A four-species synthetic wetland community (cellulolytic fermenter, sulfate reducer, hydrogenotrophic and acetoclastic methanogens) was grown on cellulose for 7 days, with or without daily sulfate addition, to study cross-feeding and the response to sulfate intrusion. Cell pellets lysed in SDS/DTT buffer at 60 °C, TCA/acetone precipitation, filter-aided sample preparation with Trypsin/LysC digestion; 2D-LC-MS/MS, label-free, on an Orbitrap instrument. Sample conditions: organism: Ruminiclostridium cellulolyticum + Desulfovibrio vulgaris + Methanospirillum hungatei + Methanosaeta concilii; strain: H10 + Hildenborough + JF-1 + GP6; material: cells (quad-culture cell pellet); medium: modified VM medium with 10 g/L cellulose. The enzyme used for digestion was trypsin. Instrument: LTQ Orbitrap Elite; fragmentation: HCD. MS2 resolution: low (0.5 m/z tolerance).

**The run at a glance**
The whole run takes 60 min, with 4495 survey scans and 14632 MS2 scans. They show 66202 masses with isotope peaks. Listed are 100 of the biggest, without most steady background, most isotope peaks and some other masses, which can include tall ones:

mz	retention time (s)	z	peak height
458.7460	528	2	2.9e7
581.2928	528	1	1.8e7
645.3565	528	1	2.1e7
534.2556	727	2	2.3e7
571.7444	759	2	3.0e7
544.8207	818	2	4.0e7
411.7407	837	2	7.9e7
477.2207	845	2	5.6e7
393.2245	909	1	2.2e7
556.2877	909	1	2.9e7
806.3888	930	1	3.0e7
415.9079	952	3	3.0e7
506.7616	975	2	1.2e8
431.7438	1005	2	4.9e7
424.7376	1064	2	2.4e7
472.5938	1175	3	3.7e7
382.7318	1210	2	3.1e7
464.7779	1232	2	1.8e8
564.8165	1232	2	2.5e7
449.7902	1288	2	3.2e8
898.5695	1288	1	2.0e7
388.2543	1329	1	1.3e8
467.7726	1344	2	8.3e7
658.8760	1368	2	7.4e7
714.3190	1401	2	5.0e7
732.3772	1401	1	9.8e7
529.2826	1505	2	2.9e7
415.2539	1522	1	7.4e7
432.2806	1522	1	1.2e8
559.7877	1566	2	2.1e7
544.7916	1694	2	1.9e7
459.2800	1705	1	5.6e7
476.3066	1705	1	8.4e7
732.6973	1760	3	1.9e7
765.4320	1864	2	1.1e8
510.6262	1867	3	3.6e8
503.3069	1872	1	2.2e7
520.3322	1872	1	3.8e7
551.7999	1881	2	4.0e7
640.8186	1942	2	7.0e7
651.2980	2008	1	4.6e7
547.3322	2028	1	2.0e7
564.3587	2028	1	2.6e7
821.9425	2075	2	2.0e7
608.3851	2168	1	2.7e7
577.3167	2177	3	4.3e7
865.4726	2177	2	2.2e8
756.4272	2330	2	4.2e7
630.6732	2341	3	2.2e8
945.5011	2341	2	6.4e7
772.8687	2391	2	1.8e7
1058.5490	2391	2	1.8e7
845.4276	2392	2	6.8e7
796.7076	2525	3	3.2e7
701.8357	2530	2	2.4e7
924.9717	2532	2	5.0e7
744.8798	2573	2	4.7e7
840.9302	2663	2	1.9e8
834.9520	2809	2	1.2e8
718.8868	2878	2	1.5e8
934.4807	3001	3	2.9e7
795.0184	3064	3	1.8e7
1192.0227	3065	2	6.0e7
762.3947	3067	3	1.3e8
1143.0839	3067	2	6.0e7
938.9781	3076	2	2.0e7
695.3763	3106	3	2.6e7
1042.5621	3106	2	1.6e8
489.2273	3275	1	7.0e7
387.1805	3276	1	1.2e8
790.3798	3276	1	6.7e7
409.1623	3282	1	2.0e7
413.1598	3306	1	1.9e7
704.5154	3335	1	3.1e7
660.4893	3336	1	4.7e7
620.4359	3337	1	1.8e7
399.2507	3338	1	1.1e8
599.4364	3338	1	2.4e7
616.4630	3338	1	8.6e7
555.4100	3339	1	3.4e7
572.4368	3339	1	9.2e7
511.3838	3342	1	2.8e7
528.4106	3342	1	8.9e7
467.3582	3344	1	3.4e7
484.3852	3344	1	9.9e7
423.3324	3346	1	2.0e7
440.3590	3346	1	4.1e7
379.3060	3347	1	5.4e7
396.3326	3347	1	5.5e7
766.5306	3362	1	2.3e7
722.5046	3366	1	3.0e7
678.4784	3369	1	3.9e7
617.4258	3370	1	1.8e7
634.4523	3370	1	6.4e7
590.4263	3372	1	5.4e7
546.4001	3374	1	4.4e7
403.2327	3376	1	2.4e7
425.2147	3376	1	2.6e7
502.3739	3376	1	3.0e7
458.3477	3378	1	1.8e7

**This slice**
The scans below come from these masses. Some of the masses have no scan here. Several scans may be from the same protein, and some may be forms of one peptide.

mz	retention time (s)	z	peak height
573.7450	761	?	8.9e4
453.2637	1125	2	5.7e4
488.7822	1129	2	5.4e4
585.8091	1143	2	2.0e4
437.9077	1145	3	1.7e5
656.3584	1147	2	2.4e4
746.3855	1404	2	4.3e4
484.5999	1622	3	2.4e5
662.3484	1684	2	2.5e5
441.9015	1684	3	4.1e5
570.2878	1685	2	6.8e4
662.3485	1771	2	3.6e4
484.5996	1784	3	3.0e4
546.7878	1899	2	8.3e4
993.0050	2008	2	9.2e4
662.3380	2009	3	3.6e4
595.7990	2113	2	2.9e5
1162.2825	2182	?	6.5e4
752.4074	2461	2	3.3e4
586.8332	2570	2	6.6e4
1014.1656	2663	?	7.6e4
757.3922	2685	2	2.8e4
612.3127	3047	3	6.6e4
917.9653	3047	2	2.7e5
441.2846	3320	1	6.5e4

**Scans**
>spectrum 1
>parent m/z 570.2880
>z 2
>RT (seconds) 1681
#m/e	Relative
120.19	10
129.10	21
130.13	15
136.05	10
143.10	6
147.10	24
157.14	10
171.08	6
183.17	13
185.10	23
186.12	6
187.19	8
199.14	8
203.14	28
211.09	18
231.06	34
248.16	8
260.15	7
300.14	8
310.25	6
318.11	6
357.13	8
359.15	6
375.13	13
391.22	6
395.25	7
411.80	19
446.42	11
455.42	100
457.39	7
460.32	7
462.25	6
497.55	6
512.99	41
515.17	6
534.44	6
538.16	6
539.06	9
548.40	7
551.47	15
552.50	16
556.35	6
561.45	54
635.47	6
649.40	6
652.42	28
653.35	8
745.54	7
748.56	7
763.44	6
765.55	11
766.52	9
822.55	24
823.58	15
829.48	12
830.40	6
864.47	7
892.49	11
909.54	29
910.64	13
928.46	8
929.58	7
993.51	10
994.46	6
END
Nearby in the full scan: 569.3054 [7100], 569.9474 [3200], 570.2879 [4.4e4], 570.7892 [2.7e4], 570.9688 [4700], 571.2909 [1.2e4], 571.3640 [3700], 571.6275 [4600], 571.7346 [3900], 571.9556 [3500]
Assignments: y1 147.10 | y2 248.16 | y3 395.25 | y4 551.47 | y5 652.42 | y6 765.55 | y7 822.55 | y7^2+ 411.80 | y8 909.54 | y8^2+ 455.42 | y9^2+ 512.99 | b2 231.06 | b3 318.11 | b4 375.13 | b8 892.49 | b9 993.51 | y1-H2O 129.10 | y4-NH3 534.44 | y5-NH3 635.47 | y6-NH3 748.56 | b3-H2O 300.14 | b4-H2O 357.13 | a2 203.14 | a5 460.32 | a8 864.47 | p-H2O^2+ 561.45 | imm F 120.19 | y5 13C 653.35 | y7 13C 823.58 | y8 13C 910.64 | b9 13C 994.46
Likeliest peptide: DDSGLTRFTK (confidence 99%)
Protein: ABC transporter related (Ccel_3262, B8I0Z5)

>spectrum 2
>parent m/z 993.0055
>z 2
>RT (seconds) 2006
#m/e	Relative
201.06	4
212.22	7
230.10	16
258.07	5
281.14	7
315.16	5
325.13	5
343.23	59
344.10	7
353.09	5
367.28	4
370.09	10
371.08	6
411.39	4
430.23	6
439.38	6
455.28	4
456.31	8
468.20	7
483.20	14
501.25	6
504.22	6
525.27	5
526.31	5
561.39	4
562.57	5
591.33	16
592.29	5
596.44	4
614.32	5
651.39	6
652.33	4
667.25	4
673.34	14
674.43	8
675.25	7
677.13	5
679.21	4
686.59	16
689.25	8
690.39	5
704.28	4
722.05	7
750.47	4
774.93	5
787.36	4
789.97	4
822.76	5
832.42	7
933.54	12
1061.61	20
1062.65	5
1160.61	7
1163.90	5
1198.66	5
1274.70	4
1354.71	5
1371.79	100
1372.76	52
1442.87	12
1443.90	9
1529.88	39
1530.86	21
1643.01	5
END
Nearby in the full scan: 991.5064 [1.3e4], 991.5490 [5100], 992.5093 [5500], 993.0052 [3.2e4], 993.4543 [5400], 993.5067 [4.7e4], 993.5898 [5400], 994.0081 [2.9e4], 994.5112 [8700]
Assignments: y5 504.22 | y6 591.33 | y7 704.28 | y8 832.42 | y9 933.54 | y10 1061.61 | y11 1160.61 | y12 1274.70 | y13 1371.79 | y13^2+ 686.59 | y14 1442.87 | y14^2+ 722.05 | y15 1529.88 | y16 1643.01 | b2 230.10 | b3 343.23 | b4 456.31 | b6 614.32 | y4-NH3 430.23 | y13-NH3 1354.71 | b2-H2O 212.22 | b3-H2O 325.13 | b4-NH3 439.38 | b5-H2O 525.27 | b5-NH3 526.31 | b6-H2O 596.44 | y6 13C 592.29 | y10 13C 1062.65 | y13 13C 1372.76 | y14 13C 1443.90 | y15 13C 1530.86
Likeliest peptide: NDLISAPNVQTQISGNSAR (confidence 99%)
Protein: Protein translocase subunit SecD (secD, B8I6M6)

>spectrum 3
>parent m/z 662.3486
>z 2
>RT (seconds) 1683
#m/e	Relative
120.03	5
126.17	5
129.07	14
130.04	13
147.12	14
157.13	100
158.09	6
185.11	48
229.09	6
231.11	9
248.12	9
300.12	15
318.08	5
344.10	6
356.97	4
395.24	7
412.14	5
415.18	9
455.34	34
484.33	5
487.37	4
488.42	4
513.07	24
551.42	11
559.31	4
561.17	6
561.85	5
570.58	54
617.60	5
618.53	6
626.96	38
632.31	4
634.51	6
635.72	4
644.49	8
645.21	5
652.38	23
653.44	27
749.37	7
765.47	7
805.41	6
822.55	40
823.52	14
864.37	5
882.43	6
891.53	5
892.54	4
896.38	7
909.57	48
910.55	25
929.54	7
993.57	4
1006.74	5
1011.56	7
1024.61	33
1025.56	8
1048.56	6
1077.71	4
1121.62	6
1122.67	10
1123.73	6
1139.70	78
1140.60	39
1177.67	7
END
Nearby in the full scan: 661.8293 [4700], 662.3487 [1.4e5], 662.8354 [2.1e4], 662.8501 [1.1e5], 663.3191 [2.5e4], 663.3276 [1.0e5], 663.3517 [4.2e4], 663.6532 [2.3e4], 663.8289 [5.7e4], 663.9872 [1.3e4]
Relative to scan 1, this peptide measures about 184.12 Da heavier. The two peak together, so the shorter may have broken off the longer in the ion source. Shared peaks include that scan's y3, y4, y5, y6, y7, y8, y8^2+ and y9^2+. Shifted by that mass: scan 1's b2 to 415.18 (b4 here), b4 to 559.31 (b6 here), b9 to 1177.67 (b11 here).
Assignments: y1 147.12 | y2 248.12 | y3 395.24 | y4 551.42 | y5 652.38 | y6 765.47 | y7 822.55 | y8 909.57 | y8^2+ 455.34 | y9 1024.61 | y9^2+ 513.07 | y10 1139.70 | y10^2+ 570.58 | y11^2+ 626.96 | b2 185.11 | b3 300.12 | b4 415.18 | b6 559.31 | b9 929.54 | b11 1177.67 | y1-H2O 129.07 | y2-NH3 231.11 | y7-NH3 805.41 | y8-H2O 891.53 | y10-H2O 1121.62 | b5-H2O 484.33 | a2 157.13 | a10 1048.56 | p-H2O^2+ 653.44 | imm F 120.03 | y7 13C 823.52 | y8 13C 910.55 | y9 13C 1025.56 | y10 13C 1140.60
Likeliest peptide: ALDDSGLTRFTK (confidence 99%)
Protein: ABC transporter related (Ccel_3262, B8I0Z5)

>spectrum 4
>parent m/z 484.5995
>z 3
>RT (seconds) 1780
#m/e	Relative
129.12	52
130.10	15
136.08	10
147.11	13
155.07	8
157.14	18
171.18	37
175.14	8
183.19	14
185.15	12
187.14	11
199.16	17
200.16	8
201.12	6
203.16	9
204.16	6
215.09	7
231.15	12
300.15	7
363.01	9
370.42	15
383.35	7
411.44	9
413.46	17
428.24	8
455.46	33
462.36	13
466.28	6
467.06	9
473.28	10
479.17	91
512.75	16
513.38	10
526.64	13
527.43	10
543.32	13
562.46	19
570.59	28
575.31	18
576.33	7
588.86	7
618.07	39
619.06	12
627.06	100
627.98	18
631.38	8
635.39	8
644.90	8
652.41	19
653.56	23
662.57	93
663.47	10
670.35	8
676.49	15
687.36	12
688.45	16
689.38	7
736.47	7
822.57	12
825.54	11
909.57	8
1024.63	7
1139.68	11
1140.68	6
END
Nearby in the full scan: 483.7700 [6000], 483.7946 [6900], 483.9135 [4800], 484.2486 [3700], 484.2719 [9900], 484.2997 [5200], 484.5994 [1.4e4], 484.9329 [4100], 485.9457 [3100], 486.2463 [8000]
Relative to scan 3, the neutral mass is about 128.09 Da heavier. Shared peaks include that scan's y7, y8, y8^2+, y9, y9^2+, y10, y10^2+ and y11^2+. Moved by the same mass: that scan's b3 to 428.24 (b4 here), b4 to 543.32 (b5 here), b6 to 687.36 (b7 here).
Assignments: y1 147.11 | y5 652.41 | y6^2+ 383.35 | y7 822.57 | y8 909.57 | y8^2+ 455.46 | y9 1024.63 | y9^2+ 512.75 | y10 1139.68 | y10^2+ 570.59 | y11^2+ 627.06 | y12^2+ 662.57 | b3^2+ 157.14 | b4 428.24 | b5 543.32 | b7 687.36 | y1-H2O 129.12 | y2-NH3 231.15 | y5-NH3 635.39 | y11-H2O^2+ 618.07 | b2-NH3 183.19 | b7-NH3 670.35 | b12^2+ or y12-H2O^2+ 653.56 | y10 13C 1140.68
Likeliest peptide: KALDDSGLTRFTK (confidence 99%)
Protein: ABC transporter related (Ccel_3262, B8I0Z5)

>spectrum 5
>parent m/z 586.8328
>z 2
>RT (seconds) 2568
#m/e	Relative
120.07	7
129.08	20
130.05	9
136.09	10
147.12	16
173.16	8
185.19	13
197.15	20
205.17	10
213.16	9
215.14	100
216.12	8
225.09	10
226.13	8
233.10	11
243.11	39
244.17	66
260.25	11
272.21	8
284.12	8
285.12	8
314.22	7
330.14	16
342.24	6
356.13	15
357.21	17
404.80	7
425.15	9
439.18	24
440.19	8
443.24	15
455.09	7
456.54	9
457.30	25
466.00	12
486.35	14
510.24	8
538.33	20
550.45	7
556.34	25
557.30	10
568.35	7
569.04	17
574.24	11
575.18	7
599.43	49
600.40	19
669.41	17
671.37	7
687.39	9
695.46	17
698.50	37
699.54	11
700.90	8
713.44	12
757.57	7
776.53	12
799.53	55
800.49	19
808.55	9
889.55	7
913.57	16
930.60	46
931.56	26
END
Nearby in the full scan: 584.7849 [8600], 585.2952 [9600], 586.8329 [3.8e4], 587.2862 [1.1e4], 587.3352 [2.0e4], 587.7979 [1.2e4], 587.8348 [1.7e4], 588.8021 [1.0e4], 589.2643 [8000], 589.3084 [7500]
Assignments: y1 147.12 | y2 244.17 | y3 357.21 | y4 486.35 | y5 599.43 | y6 698.50 | y7 799.53 | y8 930.60 | y8^2+ 466.00 | b2 243.11 | b5 574.24 | b6 687.39 | y1-H2O 129.08 | y8-NH3 913.57 | b2-H2O 225.09 | b3-H2O 356.13 | b5-H2O 556.34 | b6-H2O 669.41 | a2 215.14 | b5-H2O 13C 557.30 | y5 13C 600.40 | y6 13C 699.54 | y7 13C 800.49 | y8 13C 931.56
Likeliest peptide: EIMTVLEIPK (confidence 99%)
Protein: Nitroreductase (Ccel_1055, B8I9F5)

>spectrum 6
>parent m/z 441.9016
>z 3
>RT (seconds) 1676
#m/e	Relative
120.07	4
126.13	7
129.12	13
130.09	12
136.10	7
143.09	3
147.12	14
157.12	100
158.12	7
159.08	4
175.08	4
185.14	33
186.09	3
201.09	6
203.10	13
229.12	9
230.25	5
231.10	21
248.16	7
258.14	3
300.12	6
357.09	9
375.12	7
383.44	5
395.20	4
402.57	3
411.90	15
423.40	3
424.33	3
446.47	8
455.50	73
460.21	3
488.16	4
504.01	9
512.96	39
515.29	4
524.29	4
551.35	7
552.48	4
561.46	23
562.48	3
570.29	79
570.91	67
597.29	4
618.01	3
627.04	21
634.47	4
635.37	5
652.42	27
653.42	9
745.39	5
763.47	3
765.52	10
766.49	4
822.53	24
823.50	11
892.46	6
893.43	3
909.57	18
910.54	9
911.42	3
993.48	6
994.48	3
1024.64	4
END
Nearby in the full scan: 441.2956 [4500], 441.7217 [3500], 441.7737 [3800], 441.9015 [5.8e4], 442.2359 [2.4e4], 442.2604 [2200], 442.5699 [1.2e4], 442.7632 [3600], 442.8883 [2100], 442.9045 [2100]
Same neutral mass as scan 3, in a different charge state and at about the same time. The peaks in common include that scan's y6, y7, y8, y8^2+, y9, y9^2+, y10^2+ and y11^2+.
Assignments: y1 147.12 | y2 248.16 | y3 395.20 | y4 551.35 | y5 652.42 | y6 765.52 | y6^2+ 383.44 | y7 822.53 | y7^2+ 411.90 | y8 909.57 | y8^2+ 455.50 | y9 1024.64 | y9^2+ 512.96 | y10^2+ 570.29 | y11^2+ 627.04 | b2 185.14 | b3 300.12 | y1-H2O 129.12 | y2-NH3 231.10 | y5-H2O 634.47 | y5-NH3 635.37 | y9-H2O^2+ 504.01 | y10-H2O^2+ 561.46 | a2 157.12 | imm F 120.07 | y5 13C 653.42 | y6 13C 766.49 | y7 13C 823.50 | y8 13C 910.54
Likeliest peptide: ALDDSGLTRFTK (confidence 99%)
Protein: ABC transporter related (Ccel_3262, B8I0Z5)

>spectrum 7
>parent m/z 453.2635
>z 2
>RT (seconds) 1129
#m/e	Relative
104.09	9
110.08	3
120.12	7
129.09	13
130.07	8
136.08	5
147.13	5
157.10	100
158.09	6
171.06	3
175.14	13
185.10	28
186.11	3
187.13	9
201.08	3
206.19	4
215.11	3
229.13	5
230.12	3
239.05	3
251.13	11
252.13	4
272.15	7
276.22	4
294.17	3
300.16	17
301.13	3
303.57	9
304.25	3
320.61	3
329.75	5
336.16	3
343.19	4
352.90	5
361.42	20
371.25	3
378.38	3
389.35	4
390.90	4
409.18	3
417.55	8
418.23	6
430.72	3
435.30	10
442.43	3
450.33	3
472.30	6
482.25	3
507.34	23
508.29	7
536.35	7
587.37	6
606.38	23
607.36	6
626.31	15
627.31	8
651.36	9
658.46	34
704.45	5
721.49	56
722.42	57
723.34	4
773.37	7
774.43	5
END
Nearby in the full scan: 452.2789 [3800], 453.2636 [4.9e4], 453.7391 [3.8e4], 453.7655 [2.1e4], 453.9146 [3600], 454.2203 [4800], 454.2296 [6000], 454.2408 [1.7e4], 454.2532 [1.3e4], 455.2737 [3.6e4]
Assignments: y1 175.14 | y3 450.33 | y4 507.34 | y5 606.38 | y5^2+ 303.57 | y6 721.49 | y6^2+ 361.42 | b2 185.10 | b3 300.16 | y6-NH3 704.45 | a2 157.10 | a3 272.15 | a4 371.25 | imm F 120.12 | y4 13C 508.29 | y5 13C 607.36
Likeliest peptide: AIDVGFKR (confidence 99%)
Protein: Protein translocase subunit SecD (secD, B8I6M6)

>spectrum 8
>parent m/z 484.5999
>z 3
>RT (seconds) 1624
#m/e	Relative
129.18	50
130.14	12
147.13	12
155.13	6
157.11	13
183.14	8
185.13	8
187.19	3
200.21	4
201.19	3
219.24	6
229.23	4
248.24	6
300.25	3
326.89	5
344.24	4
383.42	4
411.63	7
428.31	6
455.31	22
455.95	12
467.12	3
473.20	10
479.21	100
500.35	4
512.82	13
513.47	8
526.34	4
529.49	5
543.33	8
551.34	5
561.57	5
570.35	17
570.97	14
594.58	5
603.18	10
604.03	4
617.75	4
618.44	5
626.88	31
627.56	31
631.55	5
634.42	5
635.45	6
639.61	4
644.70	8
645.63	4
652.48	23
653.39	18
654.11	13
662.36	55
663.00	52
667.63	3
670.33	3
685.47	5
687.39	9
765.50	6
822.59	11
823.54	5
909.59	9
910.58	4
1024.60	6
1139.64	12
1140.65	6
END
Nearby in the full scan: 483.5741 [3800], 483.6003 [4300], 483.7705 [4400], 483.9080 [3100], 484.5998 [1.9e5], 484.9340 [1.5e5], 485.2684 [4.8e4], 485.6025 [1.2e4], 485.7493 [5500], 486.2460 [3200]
The same precursor as scan 4, but 3 min earlier. The peaks in common include scan 4's y8, y8^2+, y9, y9^2+, y10, y10^2+, y11^2+ and y12^2+.
Assignments: y1 147.13 | y2 248.24 | y4 551.34 | y5 652.48 | y5^2+ 326.89 | y6 765.50 | y6^2+ 383.42 | y7 822.59 | y8 909.59 | y8^2+ 455.31 | y9 1024.60 | y9^2+ 512.82 | y10 1139.64 | y10^2+ 570.35 | y11^2+ 626.88 | y12^2+ 662.36 | b2 200.21 | b3^2+ 157.11 | b4 428.31 | b5 543.33 | b7 687.39 | b7^2+ 344.24 | b10^2+ 529.49 | b11^2+ 603.18 | y1-H2O 129.18 | y5-H2O 634.42 | y5-NH3 635.45 | b2-NH3 183.14 | b5-NH3 526.34 | b7-NH3 670.33 | y7 13C 823.54 | y8 13C 910.58 | y10 13C 1140.65
Likeliest peptide: KALDDSGLTRFTK (confidence 99%)
Protein: ABC transporter related (Ccel_3262, B8I0Z5)

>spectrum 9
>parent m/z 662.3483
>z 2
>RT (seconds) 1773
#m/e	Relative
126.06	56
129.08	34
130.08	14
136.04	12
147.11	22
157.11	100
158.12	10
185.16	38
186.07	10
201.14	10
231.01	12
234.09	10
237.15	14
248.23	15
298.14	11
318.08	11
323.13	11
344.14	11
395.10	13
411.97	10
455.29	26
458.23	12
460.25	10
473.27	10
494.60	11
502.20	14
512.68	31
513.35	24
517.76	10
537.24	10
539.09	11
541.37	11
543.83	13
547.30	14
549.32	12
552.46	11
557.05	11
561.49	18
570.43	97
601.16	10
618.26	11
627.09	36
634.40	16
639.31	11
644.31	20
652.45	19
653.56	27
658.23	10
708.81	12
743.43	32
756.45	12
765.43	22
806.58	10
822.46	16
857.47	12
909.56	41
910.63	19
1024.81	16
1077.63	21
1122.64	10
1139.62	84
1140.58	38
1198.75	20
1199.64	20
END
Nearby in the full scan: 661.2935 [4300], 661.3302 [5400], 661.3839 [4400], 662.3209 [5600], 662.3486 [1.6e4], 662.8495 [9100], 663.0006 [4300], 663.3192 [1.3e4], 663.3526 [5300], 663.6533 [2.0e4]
Same precursor as scan 3. Shared peaks include that scan's y6, y7, y8, y8^2+, y9^2+, y10, y10^2+ and y11^2+.
Assignments: y1 147.11 | y2 248.23 | y5 652.45 | y6 765.43 | y7 822.46 | y7^2+ 411.97 | y8 909.56 | y8^2+ 455.29 | y9^2+ 512.68 | y10 1139.62 | y10^2+ 570.43 | y11^2+ 627.09 | b2 185.16 | b5 502.20 | y1-H2O 129.08 | y5-H2O 634.40 | a2 157.11 | a7 644.31 | p-H2O^2+ 653.56 | y8 13C 910.63 | y10 13C 1140.58
Likeliest peptide: ALDDSGLTRFTK (confidence 99%)
Protein: ABC transporter related (Ccel_3262, B8I0Z5)

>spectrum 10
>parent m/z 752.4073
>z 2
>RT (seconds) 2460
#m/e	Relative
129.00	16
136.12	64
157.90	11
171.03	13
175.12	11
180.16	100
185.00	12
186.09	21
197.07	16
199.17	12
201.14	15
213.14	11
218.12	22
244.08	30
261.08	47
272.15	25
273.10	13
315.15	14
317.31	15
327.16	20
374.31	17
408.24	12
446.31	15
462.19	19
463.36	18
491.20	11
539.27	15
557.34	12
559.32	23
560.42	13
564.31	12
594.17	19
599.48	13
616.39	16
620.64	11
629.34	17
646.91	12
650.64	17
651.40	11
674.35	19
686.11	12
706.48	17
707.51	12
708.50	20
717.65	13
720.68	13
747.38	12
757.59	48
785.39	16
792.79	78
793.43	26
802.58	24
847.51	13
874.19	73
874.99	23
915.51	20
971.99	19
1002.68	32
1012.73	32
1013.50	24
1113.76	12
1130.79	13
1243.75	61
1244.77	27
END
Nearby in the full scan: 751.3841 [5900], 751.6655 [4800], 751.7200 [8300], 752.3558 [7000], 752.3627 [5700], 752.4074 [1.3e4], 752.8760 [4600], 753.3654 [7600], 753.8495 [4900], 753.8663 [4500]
Assignments: y2 218.12 | y3 317.31 | y4 446.31 | y5 559.32 | y6 674.35 | y8 915.51 | y9 1002.68 | y11 1243.75 | b2 261.08 | b3 374.31 | y1-H2O 129.00 | y2-NH3 201.14 | y7-NH3 785.39 | y11 13C 1244.77
Likeliest peptide: IM(ox)LQSIQDLEVAK (confidence 99%)
Protein: Protein translocase subunit SecD (secD, B8I6M6)

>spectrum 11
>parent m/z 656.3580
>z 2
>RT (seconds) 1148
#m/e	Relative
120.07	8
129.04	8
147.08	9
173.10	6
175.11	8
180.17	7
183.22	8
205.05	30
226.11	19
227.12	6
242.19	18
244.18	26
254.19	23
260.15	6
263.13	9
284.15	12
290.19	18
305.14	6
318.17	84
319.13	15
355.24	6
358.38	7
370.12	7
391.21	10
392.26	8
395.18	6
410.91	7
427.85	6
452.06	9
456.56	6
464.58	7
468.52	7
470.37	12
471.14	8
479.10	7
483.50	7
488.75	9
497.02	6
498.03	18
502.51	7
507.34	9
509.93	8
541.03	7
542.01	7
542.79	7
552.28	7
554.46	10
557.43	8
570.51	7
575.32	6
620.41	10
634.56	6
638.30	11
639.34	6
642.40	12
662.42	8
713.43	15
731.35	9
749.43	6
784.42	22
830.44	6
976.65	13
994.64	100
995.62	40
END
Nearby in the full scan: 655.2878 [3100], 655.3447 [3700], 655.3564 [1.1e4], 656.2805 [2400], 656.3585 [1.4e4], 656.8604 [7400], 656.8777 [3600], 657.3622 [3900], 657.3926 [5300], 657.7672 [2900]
Assignments: y1 147.08 | y4 470.37 | y6 642.40 | y7 713.43 | y8 784.42 | y10 994.64 | y10^2+ 498.03 | y11^2+ 554.46 | b2 205.05 | b3 318.17 | y1-H2O 129.04 | y10-H2O 976.65 | a1 120.07 | a3 290.19 | y10 13C 995.62
Likeliest peptide: M(ox)GIPIAATAHSVK (confidence 99%)
Protein: Acetyl-CoA decarbonylase/synthase complex subunit epsilon (cdhB, F4C0K7, Methanothrix soehngenii)

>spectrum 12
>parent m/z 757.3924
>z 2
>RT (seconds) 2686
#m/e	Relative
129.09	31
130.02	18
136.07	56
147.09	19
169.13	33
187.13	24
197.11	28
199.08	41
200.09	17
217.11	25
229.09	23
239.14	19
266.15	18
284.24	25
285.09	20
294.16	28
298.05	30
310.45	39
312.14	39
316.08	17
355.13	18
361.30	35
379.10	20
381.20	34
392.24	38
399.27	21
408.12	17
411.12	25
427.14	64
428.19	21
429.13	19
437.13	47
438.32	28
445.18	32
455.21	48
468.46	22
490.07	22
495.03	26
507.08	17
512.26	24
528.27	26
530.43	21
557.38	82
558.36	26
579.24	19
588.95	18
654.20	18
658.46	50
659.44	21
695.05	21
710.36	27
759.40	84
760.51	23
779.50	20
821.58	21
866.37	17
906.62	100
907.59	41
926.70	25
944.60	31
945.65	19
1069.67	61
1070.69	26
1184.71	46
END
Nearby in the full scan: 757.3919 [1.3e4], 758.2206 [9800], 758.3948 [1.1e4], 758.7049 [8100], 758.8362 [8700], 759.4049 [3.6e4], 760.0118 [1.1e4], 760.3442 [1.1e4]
Assignments: y1 147.09 | y3 361.30 | y5 557.38 | y6 658.46 | y7 759.40 | y8 906.62 | y9 1069.67 | y10 1184.71 | b2 217.11 | b4 445.18 | y1-H2O 129.09 | b2-H2O 199.08 | b3-H2O 312.14 | b4-H2O 427.14 | imm Y 136.07 | b4-H2O 13C 428.19 | y5 13C 558.36 | y6 13C 659.44 | y7 13C 760.51 | y8 13C 907.59 | y9 13C 1070.69
Likeliest peptide: ESLDYFTTPVLTK (confidence 99%)
Protein: DNA mismatch repair protein MutS domain protein (Ccel_0552, B8I6P2)

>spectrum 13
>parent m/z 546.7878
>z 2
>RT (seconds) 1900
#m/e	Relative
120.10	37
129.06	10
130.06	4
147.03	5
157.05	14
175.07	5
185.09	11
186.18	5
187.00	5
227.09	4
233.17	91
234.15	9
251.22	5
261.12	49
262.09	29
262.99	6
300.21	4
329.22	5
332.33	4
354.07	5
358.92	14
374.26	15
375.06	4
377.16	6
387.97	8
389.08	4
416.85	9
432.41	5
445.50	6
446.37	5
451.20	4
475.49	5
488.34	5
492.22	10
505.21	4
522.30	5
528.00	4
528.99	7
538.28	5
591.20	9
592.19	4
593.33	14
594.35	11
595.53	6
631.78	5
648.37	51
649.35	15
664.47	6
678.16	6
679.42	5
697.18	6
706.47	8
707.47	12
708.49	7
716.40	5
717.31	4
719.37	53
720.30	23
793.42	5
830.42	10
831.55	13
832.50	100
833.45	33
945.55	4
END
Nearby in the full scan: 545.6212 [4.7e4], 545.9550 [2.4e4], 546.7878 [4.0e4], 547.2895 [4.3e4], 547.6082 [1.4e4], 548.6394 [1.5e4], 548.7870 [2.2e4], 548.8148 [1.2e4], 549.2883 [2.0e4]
Assignments: y1 175.07 | y3 377.16 | y4 492.22 | y5 591.20 | y6 648.37 | y7 719.37 | y8 832.50 | y8^2+ 416.85 | y9 945.55 | b2 261.12 | b3 374.26 | b7 716.40 | b8 831.55 | y1-H2O 157.05 | a2 233.17 | b3 13C 375.06 | y5 13C 592.19 | y6 13C 649.35 | y7 13C 720.30 | y8 13C 833.45
Likeliest peptide: FILAGVDDSR (confidence 99%)
Protein: ABC transporter related (Ccel_3262, B8I0Z5)

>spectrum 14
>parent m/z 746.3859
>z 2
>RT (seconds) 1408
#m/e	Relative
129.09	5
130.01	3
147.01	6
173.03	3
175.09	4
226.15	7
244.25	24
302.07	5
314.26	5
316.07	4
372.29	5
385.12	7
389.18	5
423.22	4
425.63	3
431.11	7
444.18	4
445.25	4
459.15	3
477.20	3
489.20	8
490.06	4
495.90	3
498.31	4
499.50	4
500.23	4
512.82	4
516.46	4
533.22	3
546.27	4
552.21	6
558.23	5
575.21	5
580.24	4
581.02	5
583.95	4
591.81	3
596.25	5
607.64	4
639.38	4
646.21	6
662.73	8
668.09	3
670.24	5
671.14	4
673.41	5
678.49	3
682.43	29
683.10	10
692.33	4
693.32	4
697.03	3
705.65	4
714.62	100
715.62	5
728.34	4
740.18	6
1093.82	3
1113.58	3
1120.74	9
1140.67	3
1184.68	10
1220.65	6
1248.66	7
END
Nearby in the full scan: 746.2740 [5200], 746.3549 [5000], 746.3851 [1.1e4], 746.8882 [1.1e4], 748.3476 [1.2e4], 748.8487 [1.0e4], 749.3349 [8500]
Assignments: y1 147.01 | y2 244.25 | y6 662.73 | b11 1248.66 | y2-H2O 226.15 | b5-NH3 552.21
Likeliest peptide: RLDIAM(ox)NM(ox)ISAPK (confidence 99%)
Protein: ABC transporter related (Ccel_3262, B8I0Z5)

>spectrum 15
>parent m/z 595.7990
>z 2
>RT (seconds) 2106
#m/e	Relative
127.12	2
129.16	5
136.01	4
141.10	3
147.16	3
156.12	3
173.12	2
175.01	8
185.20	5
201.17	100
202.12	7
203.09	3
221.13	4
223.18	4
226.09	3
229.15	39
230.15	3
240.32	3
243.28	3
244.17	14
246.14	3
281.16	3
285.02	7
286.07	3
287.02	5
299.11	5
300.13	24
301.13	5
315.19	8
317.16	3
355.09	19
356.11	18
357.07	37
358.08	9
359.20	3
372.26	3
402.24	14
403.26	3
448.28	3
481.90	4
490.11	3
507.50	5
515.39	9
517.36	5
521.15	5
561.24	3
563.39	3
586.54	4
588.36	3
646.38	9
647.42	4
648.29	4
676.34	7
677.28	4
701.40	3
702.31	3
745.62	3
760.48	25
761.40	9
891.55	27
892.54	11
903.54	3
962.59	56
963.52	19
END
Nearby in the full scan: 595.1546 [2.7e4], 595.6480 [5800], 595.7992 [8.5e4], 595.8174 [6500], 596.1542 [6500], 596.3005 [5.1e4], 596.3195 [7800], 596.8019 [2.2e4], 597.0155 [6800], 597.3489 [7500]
Assignments: y1 147.16 | y2 244.17 | y3 315.19 | y4 402.24 | y5 515.39 | y6 646.38 | y7 760.48 | y8 891.55 | y9 962.59 | b2 229.15 | b3 300.13 | b6 676.34 | y1-H2O 129.16 | a2 201.17 | y6 13C 647.42 | b6 13C 677.28 | y7 13C 761.40 | y8 13C 892.54 | y9 13C 963.52
Likeliest peptide: DIAMNMISAPK (confidence 99%)
Protein: ABC transporter related (Ccel_3262, B8I0Z5)

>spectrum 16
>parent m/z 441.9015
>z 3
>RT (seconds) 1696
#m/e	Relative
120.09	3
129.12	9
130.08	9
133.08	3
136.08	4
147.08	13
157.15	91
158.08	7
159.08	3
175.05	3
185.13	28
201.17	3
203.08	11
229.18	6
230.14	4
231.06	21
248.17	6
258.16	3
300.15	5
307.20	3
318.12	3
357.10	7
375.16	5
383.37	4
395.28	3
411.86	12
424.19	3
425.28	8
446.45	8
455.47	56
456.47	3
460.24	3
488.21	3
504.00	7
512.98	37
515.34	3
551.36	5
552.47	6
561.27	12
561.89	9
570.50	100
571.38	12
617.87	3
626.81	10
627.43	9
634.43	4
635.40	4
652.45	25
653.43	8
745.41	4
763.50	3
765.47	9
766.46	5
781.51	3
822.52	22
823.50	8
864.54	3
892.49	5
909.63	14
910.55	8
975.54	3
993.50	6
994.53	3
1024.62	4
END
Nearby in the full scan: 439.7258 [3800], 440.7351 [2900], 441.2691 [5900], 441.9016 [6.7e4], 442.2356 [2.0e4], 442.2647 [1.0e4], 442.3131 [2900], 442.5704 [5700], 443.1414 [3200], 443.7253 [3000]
The same neutral mass as scan 3, in a different charge state and at about the same time. Recurring here: that scan's y6, y7, y8, y8^2+, y9, y9^2+, y10^2+ and y11^2+.
Assignments: y1 147.08 | y2 248.17 | y3 395.28 | y4 551.36 | y5 652.45 | y6 765.47 | y6^2+ 383.37 | y7 822.52 | y7^2+ 411.86 | y8 909.63 | y8^2+ 455.47 | y9 1024.62 | y9^2+ 512.98 | y10^2+ 570.50 | y11^2+ 626.81 | b2 185.13 | b3 300.15 | y1-H2O 129.12 | y2-NH3 231.06 | y5-H2O 634.43 | y8-NH3 892.49 | y8-H2O^2+ 446.45 | y10-H2O^2+ 561.27 | a2 157.15 | imm F 120.09 | y5 13C 653.43 | y6 13C 766.46 | y7 13C 823.50 | y8 13C 910.55
Likeliest peptide: ALDDSGLTRFTK (confidence 99%)
Protein: ABC transporter related (Ccel_3262, B8I0Z5)

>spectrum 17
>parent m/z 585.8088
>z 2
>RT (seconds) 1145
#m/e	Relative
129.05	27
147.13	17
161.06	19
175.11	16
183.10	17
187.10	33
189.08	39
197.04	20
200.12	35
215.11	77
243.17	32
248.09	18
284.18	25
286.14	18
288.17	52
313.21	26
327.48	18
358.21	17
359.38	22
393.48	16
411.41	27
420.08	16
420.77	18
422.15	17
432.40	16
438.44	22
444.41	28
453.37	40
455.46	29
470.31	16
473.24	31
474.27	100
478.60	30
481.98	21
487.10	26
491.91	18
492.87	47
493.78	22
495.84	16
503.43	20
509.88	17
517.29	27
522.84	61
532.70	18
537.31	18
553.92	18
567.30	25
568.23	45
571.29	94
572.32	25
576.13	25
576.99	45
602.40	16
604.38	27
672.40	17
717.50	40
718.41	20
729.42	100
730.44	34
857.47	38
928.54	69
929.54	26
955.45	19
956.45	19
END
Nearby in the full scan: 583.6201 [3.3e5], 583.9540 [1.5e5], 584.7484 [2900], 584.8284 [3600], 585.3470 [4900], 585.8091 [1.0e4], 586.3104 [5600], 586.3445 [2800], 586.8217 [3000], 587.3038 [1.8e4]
Assignments: y1 175.11 | y2 288.17 | y4 474.27 | y5 571.29 | y6 672.40 | y7 729.42 | y8 857.47 | y9 928.54 | b2 243.17 | a2 215.11 | a3 or y5^2+ 286.14 | p-H2O^2+ 576.99 | y5 13C 572.32 | y7 13C 730.44 | y9 13C 929.54
Likeliest peptide: EIAQGTPADLR (confidence 99%)
Protein: ABC transporter related (Ccel_3262, B8I0Z5)

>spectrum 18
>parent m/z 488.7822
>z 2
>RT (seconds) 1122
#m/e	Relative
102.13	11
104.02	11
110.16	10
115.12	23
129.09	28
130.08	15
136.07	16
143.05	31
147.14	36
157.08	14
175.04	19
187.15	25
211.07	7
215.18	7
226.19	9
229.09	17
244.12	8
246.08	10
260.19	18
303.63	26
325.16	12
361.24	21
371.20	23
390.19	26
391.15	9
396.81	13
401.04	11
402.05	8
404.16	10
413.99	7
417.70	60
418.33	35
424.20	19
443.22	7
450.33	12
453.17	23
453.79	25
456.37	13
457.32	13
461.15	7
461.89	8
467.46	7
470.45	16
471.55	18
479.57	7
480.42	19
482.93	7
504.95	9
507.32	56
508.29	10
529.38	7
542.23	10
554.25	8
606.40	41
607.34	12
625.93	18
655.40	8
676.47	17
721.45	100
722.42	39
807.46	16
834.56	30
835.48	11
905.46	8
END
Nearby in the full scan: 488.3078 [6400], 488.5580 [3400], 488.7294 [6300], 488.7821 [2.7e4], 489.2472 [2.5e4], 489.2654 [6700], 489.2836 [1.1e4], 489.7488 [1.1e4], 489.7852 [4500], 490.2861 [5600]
Compared with scan 7, this peptide measures about 71.04 Da heavier. Shared peaks include scan 7's y1, y3, y4, y5, y6 and y6^2+. Shifted by that mass: scan 7's b3 to 371.20 (b4 here).
Assignments: y1 175.04 | y3 450.33 | y4 507.32 | y5 606.40 | y6 721.45 | y6^2+ 361.24 | y7 834.56 | y7^2+ 417.70 | y8 905.46 | b2 143.05 | b4 371.20 | y1-H2O 157.08 | a2 115.12 | y4 13C 508.29 | y5 13C 607.34 | y6 13C 722.42 | y7 13C 835.48
Likeliest peptide: AAIDVGFKR (confidence 99%)
Protein: Protein translocase subunit SecD (secD, B8I6M6)

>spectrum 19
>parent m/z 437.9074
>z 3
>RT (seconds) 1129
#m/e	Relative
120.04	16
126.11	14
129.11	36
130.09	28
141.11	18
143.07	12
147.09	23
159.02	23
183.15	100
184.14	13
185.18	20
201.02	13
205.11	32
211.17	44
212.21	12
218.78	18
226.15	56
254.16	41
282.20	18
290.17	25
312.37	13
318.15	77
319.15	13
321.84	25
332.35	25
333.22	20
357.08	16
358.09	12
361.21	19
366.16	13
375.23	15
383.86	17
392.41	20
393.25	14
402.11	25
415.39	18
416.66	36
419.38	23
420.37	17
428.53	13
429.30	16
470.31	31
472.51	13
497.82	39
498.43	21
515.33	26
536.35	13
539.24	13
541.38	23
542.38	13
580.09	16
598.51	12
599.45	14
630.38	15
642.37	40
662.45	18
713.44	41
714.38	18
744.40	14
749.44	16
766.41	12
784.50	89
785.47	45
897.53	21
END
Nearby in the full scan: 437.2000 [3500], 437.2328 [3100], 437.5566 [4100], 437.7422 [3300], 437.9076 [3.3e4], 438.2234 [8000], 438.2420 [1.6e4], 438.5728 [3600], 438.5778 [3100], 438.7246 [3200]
Same neutral mass as scan 11, in a different charge state and at about the same time. Recurring here: that scan's b2, b3, y1, y4, y6, y7, y8 and y10^2+.
Assignments: y1 147.09 | y3 333.22 | y4 470.31 | y5 541.38 | y6 642.37 | y6^2+ 321.84 | y7 713.44 | y8 784.50 | y9 897.53 | y10^2+ 497.82 | b2 205.11 | b3 318.15 | b6 599.45 | y1-H2O 129.11 | a1 120.04 | a3 290.17 | y7 13C 714.38 | y8 13C 785.47
Likeliest peptide: M(ox)GIPIAATAHSVK (confidence 99%)
Protein: Acetyl-CoA decarbonylase/synthase complex subunit epsilon (cdhB, F4C0K7, Methanothrix soehngenii)

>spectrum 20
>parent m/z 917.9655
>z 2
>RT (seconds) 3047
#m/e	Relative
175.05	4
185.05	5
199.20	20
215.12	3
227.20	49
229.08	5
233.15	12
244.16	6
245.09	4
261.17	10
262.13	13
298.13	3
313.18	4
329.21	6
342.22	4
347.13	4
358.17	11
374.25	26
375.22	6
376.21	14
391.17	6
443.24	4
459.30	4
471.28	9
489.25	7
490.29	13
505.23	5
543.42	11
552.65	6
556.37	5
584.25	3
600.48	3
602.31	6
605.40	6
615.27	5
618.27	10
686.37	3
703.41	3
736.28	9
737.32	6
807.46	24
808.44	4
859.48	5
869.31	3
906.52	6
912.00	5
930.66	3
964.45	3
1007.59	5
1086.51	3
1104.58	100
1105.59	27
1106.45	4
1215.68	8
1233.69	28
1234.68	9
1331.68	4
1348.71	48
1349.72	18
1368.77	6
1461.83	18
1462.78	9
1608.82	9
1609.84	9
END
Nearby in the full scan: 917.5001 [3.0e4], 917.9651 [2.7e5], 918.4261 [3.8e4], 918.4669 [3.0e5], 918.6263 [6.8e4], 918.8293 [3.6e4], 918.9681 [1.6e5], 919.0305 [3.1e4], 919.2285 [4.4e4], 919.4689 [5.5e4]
Assignments: y1 175.05 | y2 262.13 | y3 391.17 | y4 490.29 | y5 605.40 | y6 736.28 | y7 807.46 | y8 906.52 | y9 1007.59 | y10 1104.58 | y11 1233.69 | y12 1348.71 | y13 1461.83 | y14 1608.82 | b2 227.20 | b3 374.25 | b5 602.31 | y2-H2O 244.16 | y10-H2O 1086.51 | y11-H2O 1215.68 | y12-NH3 1331.68 | b5-H2O 584.25 | a2 199.20 | a4 459.30 | a6 703.41 | b3 13C 375.22 | y7 13C 808.44 | y10 13C 1105.59 | y11 13C 1234.68 | y12 13C 1349.72 | y13 13C 1462.78 | y14 13C 1609.84
Likeliest peptide: ILFLDEPTVAMDVESR (confidence 99%)
Protein: ABC transporter related (Ccel_3262, B8I0Z5)

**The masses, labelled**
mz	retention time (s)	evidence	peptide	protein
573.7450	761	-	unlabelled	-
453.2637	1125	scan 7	AIDVGFKR	secD
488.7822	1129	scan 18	AAIDVGFKR	secD
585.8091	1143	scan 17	EIAQGTPADLR	ABC transporter related (B8I0Z5)
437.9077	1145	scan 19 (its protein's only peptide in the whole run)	M(ox)GIPIAATAHSVK	cdhB (rests on one peptide)
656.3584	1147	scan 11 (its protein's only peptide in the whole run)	M(ox)GIPIAATAHSVK	cdhB (rests on one peptide)
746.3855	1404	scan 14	RLDIAM(ox)NM(ox)ISAPK	ABC transporter related (B8I0Z5)
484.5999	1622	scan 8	KALDDSGLTRFTK	ABC transporter related (B8I0Z5)
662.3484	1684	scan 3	ALDDSGLTRFTK	ABC transporter related (B8I0Z5)
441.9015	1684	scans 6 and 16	ALDDSGLTRFTK	ABC transporter related (B8I0Z5)
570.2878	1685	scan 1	DDSGLTRFTK	ABC transporter related (B8I0Z5)
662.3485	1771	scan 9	ALDDSGLTRFTK	ABC transporter related (B8I0Z5)
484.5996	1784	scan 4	KALDDSGLTRFTK	ABC transporter related (B8I0Z5)
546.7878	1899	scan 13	FILAGVDDSR	ABC transporter related (B8I0Z5)
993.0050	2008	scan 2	NDLISAPNVQTQISGNSAR	secD
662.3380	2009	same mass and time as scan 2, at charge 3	NDLISAPNVQTQISGNSAR	secD
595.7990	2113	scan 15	DIAMNMISAPK	ABC transporter related (B8I0Z5)
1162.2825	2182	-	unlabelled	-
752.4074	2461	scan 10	IM(ox)LQSIQDLEVAK	secD
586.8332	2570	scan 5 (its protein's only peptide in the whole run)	EIMTVLEIPK	Nitroreductase (B8I9F5) (rests on one peptide)
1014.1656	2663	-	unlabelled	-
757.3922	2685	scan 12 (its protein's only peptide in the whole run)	ESLDYFTTPVLTK	DNA mismatch repair protein MutS domain protein (B8I6P2) (rests on one peptide)
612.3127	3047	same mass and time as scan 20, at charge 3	ILFLDEPTVAMDVESR	ABC transporter related (B8I0Z5)
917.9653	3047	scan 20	ILFLDEPTVAMDVESR	ABC transporter related (B8I0Z5)
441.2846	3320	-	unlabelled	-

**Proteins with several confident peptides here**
- Scans 1, 3, 4, 6, 8, 9, 13, 14, 15, 16, 17 and 20: 8 peptides of ABC transporter related (Ccel_3262, B8I0Z5). These scans cover residues 143-171, 214-224, 247-259 and 264-273 of its 320 residues.
- Scans 2, 7, 10 and 18: 4 peptides of Protein translocase subunit SecD (secD, B8I6M6). These scans cover residues 199-217, 354-362 and 413-425 of its 441 residues.